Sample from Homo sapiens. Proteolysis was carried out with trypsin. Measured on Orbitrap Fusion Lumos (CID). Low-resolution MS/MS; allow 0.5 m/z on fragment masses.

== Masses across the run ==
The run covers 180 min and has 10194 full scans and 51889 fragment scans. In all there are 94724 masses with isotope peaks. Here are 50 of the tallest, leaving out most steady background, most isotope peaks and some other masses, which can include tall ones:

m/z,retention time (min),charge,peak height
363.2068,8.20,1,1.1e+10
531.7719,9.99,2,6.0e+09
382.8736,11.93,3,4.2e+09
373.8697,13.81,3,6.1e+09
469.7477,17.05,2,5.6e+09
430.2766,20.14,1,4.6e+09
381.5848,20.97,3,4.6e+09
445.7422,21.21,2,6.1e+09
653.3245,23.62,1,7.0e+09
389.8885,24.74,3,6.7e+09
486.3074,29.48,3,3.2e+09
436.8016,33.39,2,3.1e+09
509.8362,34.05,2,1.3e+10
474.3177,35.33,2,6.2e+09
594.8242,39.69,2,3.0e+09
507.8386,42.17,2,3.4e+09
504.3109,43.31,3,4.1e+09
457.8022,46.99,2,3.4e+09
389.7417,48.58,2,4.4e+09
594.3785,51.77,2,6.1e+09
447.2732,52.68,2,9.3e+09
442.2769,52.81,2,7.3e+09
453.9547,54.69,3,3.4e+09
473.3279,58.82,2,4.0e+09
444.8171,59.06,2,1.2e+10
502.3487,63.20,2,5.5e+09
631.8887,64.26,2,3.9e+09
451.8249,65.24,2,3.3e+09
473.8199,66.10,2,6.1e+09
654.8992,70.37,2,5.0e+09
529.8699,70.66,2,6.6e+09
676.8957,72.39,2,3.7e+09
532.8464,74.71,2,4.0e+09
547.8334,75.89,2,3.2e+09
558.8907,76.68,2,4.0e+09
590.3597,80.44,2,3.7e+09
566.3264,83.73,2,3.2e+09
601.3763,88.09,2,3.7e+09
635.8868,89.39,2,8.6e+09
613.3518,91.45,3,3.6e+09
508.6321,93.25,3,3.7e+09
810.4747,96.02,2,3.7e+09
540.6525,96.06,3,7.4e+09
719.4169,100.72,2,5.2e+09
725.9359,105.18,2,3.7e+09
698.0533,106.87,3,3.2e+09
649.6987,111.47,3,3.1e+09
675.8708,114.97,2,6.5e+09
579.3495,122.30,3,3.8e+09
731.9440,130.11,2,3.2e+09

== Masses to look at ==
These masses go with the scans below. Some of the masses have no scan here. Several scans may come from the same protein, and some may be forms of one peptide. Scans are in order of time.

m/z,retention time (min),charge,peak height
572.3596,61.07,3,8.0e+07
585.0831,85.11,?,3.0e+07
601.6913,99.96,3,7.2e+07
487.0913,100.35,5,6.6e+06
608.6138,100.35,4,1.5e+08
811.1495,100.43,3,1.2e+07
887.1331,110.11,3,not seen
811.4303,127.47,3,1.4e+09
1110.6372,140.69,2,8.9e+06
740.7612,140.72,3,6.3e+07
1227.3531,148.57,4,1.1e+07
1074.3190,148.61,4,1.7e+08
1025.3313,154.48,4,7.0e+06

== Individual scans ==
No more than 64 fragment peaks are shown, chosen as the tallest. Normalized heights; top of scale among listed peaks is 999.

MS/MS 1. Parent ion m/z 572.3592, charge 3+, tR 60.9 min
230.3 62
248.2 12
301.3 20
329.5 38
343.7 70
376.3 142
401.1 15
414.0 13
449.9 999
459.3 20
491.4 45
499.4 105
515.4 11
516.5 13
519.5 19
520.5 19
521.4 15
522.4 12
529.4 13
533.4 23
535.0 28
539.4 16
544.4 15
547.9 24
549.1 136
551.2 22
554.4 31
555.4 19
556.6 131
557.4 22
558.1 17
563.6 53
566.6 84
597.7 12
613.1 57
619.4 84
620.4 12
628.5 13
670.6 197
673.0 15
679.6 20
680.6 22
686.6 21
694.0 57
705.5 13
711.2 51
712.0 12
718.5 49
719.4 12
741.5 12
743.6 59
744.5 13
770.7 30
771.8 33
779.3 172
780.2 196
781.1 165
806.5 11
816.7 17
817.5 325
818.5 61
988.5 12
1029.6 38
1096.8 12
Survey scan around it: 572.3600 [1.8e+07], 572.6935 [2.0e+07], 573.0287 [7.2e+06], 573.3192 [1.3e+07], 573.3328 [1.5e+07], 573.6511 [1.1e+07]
Assigned peaks:
ion	m/z
y1 +K[+229.1629]	376.3
y2 +D	491.4
y3 +Q	619.4
y4 +V	718.5
y5 +V	817.5
y7 +PD	1029.6
y8++ +K[+229.1629]	694.0
b2 +[+229.1629]-VK[+229.1629]	686.6
b4++ +PD	449.9
b5++ +V	499.4
b6 +V	1096.8
b6++	549.1
b7++ +Q	613.1
b8++ +D	670.6
precursor-H2O+++	566.6
y3 isotope	620.4
y4 isotope	719.4
y5 isotope	818.5
Interpretation: [+229.1629]-VK[+229.1629]PDVVQDK[+229.1629]
Chance of being right: 99%
From: RRP15-like protein (RRP15, Q9Y3B9)

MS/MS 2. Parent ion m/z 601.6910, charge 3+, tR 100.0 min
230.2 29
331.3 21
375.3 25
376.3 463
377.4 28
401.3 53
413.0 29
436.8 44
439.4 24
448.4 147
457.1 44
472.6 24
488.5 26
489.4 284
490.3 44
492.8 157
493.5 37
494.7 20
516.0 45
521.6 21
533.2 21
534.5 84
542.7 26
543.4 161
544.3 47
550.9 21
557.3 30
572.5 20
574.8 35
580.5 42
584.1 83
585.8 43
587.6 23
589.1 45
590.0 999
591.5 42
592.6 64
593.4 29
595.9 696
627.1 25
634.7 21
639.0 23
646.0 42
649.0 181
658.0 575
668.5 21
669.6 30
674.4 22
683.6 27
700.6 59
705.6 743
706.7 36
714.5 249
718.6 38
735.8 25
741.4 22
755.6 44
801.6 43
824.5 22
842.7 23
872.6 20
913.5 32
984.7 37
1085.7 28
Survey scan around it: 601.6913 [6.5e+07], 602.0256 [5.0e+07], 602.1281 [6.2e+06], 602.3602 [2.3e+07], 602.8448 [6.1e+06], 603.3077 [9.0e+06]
Assigned peaks:
ion	m/z
y1 +K[+229.1629]	376.3
y2 +I	489.4
y4 +QT	718.6
b5	755.6
b7 +SA	913.5
b8 +A	984.7
b8++	492.8
b9 +T	1085.7
b9++	543.4
b11++ +QT	658.0
b12++ +I	714.5
y3-H2O	572.5
y4-H2O	700.6
b7-H2O++	448.4
b9-H2O++	534.5
b11-H2O++	649.0
b12-H2O++	705.6
precursor-H2O+++	595.9
y1 isotope	377.4
y2 isotope	490.3
Interpretation: [+229.1629]-VPETVSAATQTIK[+229.1629]
Chance of being right: 99%
From: TP53-binding protein 1 (TP53BP1, Q12888)

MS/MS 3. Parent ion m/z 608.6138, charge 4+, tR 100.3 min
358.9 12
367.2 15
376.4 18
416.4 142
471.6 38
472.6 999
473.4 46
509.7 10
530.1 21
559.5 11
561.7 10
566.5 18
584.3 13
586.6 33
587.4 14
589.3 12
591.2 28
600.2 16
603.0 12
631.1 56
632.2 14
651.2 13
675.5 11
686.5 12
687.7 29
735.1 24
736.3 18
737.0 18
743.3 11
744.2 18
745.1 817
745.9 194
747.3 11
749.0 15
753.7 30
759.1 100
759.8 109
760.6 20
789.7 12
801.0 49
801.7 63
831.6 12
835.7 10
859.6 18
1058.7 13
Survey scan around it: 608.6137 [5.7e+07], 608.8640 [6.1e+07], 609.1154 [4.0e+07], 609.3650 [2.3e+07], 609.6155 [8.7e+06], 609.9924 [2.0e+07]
Assigned peaks:
ion	m/z
y5++	530.1
y6++ +I	586.6
y9++ +WNE	801.0
b3++ +[+229.1629]-K[+229.1629]ED	416.4
b6++ +WNE	631.1
b7++ +I	687.7
b8++ +D	745.1
y8+++ or y4++	472.6
Interpretation: [+229.1629]-K[+229.1629]EDWNEIDPIK[+229.1629]K[+229.1629]
Chance of being right: 99%
From: Polypeptide N-acetylgalactosaminyltransferase 2 (GALNT2, Q10471)

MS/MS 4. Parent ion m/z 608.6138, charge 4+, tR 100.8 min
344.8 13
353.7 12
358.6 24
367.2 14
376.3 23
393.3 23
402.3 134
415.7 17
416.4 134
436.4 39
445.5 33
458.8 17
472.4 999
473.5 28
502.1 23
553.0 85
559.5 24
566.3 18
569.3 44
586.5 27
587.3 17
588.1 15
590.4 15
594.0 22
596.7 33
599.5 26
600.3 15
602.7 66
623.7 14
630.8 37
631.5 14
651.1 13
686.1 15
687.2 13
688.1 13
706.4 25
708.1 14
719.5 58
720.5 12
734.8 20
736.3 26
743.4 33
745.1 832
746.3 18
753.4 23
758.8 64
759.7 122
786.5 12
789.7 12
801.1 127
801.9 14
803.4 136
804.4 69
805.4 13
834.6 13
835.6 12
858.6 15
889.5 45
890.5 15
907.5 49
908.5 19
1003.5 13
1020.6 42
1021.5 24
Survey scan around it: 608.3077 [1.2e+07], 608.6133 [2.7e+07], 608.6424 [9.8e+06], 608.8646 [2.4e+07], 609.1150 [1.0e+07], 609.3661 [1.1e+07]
Same precursor as scan 3. Shared peaks include that scan's b3++, b6++, b8++, y6++ and y9++.
Assigned peaks:
ion	m/z
y1 +K[+229.1629]	376.3
y6++	586.5
y9++ +WNE	801.1
b3++ +[+229.1629]-K[+229.1629]ED	416.4
b6++ +WNE	630.8
b8++ +ID	745.1
a1	559.5
a3	803.4
y8+++ or y4++	472.4
Interpretation: [+229.1629]-K[+229.1629]EDWNEIDPIK[+229.1629]K[+229.1629]
Chance of being right: 99%
From: Polypeptide N-acetylgalactosaminyltransferase 2 (GALNT2, Q10471)

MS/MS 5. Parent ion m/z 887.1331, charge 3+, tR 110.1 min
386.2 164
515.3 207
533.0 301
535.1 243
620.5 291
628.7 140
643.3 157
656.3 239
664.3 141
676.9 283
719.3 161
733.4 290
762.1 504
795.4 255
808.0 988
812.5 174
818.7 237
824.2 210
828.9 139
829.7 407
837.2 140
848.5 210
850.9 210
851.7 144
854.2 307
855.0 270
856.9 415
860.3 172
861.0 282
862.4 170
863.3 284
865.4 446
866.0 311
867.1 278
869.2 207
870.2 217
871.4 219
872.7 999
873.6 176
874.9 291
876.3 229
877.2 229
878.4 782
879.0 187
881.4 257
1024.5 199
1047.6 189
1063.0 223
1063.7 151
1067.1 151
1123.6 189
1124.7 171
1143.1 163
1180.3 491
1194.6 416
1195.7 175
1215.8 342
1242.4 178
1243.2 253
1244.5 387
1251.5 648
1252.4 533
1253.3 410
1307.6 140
Assigned peaks:
ion	m/z
y5	664.3
y6 +M	795.4
y8 +QT	1024.5
y10 +GI	1194.6
y11 +I	1307.6
y15++	876.3
y18++ +ERP	1067.1
y19++ +I	1123.6
y20++ +L	1180.3
b4	656.3
b5 +R	812.5
b10++	676.9
b11++ +I	733.4
b12++ +G	762.1
b13++ +I	818.7
b17++	1063.0
b18++ +C[+57.0215]	1143.1
b20++ +SL	1243.2
precursor-H2O+++	881.4
y10 isotope	1195.7
Interpretation: [+229.1629]-ALIERPSQNNIGIQTMEC[+57.0215]SLR
Chance of being right: 99%
From: TP53-binding protein 1 (TP53BP1, Q12888)

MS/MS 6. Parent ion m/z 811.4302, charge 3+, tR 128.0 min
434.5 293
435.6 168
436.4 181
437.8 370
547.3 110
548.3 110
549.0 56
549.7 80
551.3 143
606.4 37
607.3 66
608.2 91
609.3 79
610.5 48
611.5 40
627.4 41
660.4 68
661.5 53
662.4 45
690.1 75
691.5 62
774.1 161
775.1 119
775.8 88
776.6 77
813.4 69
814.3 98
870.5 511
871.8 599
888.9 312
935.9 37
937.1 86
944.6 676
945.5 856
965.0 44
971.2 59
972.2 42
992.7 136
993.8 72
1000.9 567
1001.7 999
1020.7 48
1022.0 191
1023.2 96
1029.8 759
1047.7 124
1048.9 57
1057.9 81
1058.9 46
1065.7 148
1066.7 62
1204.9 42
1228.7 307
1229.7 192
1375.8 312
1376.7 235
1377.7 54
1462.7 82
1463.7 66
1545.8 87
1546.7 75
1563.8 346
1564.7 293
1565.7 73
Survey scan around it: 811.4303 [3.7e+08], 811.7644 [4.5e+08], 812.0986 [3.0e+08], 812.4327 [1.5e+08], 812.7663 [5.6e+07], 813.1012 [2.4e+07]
Assigned peaks:
ion	m/z
y5	691.5
y16+++	549.0
y20++	1000.9
y21++ +E	1065.7
b17++	870.5
b19++ +FR	1022.0
Interpretation: [+229.1629]-AEAEGVPTTPGPASGSTFRGRR isolated at M+2
Chance of being right: 55%
From: Reticulophagy regulator 3 (RETREG3, Q86VR2), if the peptide is right

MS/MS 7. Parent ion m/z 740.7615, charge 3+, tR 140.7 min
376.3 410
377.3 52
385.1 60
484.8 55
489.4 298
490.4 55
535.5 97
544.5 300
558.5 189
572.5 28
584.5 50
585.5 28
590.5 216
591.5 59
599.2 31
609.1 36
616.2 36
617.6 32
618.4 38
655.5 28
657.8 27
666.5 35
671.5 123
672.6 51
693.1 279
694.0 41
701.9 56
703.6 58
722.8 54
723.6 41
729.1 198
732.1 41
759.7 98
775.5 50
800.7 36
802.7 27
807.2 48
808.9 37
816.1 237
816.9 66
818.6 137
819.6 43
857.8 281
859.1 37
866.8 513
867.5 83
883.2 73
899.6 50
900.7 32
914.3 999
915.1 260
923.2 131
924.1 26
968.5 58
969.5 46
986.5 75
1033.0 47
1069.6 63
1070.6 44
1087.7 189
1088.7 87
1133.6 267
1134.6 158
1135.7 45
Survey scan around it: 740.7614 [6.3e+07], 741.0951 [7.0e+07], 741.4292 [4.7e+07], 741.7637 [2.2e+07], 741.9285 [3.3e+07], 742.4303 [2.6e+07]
Assigned peaks:
ion	m/z
y1 +K[+229.1629]	376.3
y2 +L	489.4
y3 +T	590.5
y4 +L	703.6
y5 +D	818.6
y8 +PTA	1087.7
y8++	544.5
y12++	775.5
b4	584.5
b5 +S	671.5
b7 +PM	899.6
b8 +S	986.5
b9 +F	1133.6
b11++ +PT	666.5
b12++ +A	701.9
b13++ +D	759.7
b14++ +L	816.1
b15++ +T	866.8
b16++ +L	923.2
y8-H2O++	535.5
b8-H2O	968.5
b9-H2O++	558.5
b12-H2O++	693.1
b16-H2O++	914.3
y1 isotope	377.3
y2 isotope	490.4
y3 isotope	591.5
b5 isotope	672.6
y5 isotope	819.6
b7 isotope	900.7
b8-H2O isotope	969.5
y8 isotope	1088.7
b9 isotope	1134.6
Interpretation: [+229.1629]-AIGLSPMSFPTADLTLK[+229.1629]
Chance of being right: 99%
From: Protein PRRC2B (PRRC2B, Q5JSZ5)

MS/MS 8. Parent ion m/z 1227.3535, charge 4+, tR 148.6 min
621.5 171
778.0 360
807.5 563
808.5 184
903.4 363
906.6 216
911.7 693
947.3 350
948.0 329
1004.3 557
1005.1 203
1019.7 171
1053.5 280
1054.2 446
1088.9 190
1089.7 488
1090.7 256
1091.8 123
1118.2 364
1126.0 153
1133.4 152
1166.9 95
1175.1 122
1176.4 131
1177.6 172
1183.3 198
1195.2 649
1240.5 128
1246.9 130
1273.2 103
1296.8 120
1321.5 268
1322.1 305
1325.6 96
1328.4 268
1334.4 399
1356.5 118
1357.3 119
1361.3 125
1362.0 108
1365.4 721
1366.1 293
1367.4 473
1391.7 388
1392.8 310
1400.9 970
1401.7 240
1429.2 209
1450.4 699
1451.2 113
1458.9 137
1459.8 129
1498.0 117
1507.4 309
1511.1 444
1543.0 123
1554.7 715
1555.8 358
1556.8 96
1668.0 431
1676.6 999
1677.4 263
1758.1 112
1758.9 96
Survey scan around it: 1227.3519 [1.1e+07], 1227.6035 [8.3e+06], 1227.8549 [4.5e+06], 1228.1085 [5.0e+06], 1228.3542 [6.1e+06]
Assigned peaks:
ion	m/z
y3 +NMK[+229.1629]	621.5
y4 +W	807.5
y5 +V	906.6
y6 +L	1019.7
y9 +GVA	1246.9
y10 +D	1362.0
y11 +P	1458.9
y14++ +PHE	911.7
y15++ +A	947.3
y18++ +NED	1126.0
y19++ +N	1183.3
y20++ +N	1240.5
y21++ +Y	1321.5
y22++ +S	1365.4
y23++ +A	1400.9
y24++ +V	1450.4
y28++	1676.6
y28+++	1118.2
y29++ +Y	1758.1
y32+++ +SSQ	1273.2
b6	903.4
b7 +W	1089.7
b10 +SSQ	1391.7
b11 +Y	1554.7
b21++	1328.4
b24++ +NED	1507.4
b25++ +A	1543.0
y4 isotope	808.5
b10 isotope	1392.8
y11 isotope	1459.8
b11 isotope	1555.8
Interpretation: [+229.1629]-VVSC[+57.0215]LDWSSQYPELLVASYNNNEDAPHEPDGVALVWNMK[+229.1629] isolated at M+1
Chance of being right: 90%
Next best: [+229.1629]-VVSC[+57.0215]LDWSSQYPELLVASYNN[+0.9840]NEDAPHEPDGVALVWNMK[+229.1629] (confidence 5%)
From: Cytoplasmic dynein 1 intermediate chain 2 (DYNC1I2, Q13409)

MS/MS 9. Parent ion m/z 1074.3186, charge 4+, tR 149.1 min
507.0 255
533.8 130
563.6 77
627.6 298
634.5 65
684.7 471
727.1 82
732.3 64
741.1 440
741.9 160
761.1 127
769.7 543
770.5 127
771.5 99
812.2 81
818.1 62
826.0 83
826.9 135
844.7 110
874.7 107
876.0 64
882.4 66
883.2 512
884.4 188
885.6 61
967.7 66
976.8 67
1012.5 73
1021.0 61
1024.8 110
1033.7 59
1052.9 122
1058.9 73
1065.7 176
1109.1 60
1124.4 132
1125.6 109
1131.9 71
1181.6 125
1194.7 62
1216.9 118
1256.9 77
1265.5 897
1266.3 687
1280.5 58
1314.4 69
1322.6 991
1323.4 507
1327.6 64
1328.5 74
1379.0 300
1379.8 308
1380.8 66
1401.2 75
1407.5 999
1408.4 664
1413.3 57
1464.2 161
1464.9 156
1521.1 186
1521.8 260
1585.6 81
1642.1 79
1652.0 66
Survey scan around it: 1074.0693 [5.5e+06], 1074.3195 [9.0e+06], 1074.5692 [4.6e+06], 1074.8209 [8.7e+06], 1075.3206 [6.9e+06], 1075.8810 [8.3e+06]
Assigned peaks: none
Interpretation: unassigned

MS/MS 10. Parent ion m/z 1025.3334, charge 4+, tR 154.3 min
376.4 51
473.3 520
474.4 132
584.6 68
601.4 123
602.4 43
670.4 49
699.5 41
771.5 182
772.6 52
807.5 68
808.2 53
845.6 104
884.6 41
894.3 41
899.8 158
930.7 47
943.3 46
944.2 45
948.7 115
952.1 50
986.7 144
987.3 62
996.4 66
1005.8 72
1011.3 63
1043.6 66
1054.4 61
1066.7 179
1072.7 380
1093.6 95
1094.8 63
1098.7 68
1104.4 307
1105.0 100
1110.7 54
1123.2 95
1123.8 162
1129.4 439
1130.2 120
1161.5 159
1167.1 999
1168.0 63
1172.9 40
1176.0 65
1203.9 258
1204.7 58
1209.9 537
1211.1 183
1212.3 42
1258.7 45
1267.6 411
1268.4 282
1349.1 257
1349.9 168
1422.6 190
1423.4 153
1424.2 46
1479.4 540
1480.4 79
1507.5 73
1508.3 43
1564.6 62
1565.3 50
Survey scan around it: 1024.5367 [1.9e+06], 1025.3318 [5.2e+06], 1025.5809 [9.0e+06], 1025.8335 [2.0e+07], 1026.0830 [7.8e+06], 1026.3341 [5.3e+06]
Assigned peaks:
ion	m/z
y1 +K[+229.1629]	376.4
y2 +P	473.3
y3 +Q	601.4
y5 +GL	771.5
y6 +L	884.6
b4	699.5
b19++	1267.6
b20++ +Y	1349.1
b21++ +F	1422.6
b23++ +LG	1507.5
b24++ +N	1564.6
y2 isotope	474.4
y3 isotope	602.4
y5 isotope	772.6
Interpretation: [+229.1629]-IQDLPPVDLSLVNK[+229.1629]DENAIYFLGNSLGLQPK[+229.1629]
Chance of being right: 90%
From: Kynureninase (KYNU, Q16719)

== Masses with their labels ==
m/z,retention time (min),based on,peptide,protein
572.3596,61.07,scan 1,[+229.1629]-VK[+229.1629]PDVVQDK[+229.1629],RRP15
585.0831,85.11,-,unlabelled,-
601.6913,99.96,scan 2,[+229.1629]-VPETVSAATQTIK[+229.1629],TP53BP1
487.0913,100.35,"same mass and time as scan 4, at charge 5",[+229.1629]-K[+229.1629]EDWNEIDPIK[+229.1629]K[+229.1629],GALNT2
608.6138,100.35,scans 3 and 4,[+229.1629]-K[+229.1629]EDWNEIDPIK[+229.1629]K[+229.1629],GALNT2
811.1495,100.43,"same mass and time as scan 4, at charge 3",[+229.1629]-K[+229.1629]EDWNEIDPIK[+229.1629]K[+229.1629],GALNT2
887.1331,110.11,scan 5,[+229.1629]-ALIERPSQNNIGIQTMEC[+57.0215]SLR,TP53BP1
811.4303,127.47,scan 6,[+229.1629]-AEAEGVPTTPGPASGSTFRGRR isolated at M+2 (uncertain),"RETREG3, if the peptide is right"
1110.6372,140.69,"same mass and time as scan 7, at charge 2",[+229.1629]-AIGLSPMSFPTADLTLK[+229.1629],PRRC2B
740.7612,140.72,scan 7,[+229.1629]-AIGLSPMSFPTADLTLK[+229.1629],PRRC2B
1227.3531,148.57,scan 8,[+229.1629]-VVSC[+57.0215]LDWSSQYPELLVASYNNNEDAPHEPDGVALVWNMK[+229.1629] isolated at M+1,DYNC1I2
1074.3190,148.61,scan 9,unlabelled,-
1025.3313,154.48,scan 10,[+229.1629]-IQDLPPVDLSLVNK[+229.1629]DENAIYFLGNSLGLQPK[+229.1629],KYNU

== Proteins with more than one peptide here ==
- Scans 2 and 5: 2 peptides of TP53-binding protein 1 (TP53BP1, Q12888). These scans cover residues 1142-1175 of its 1972 residues.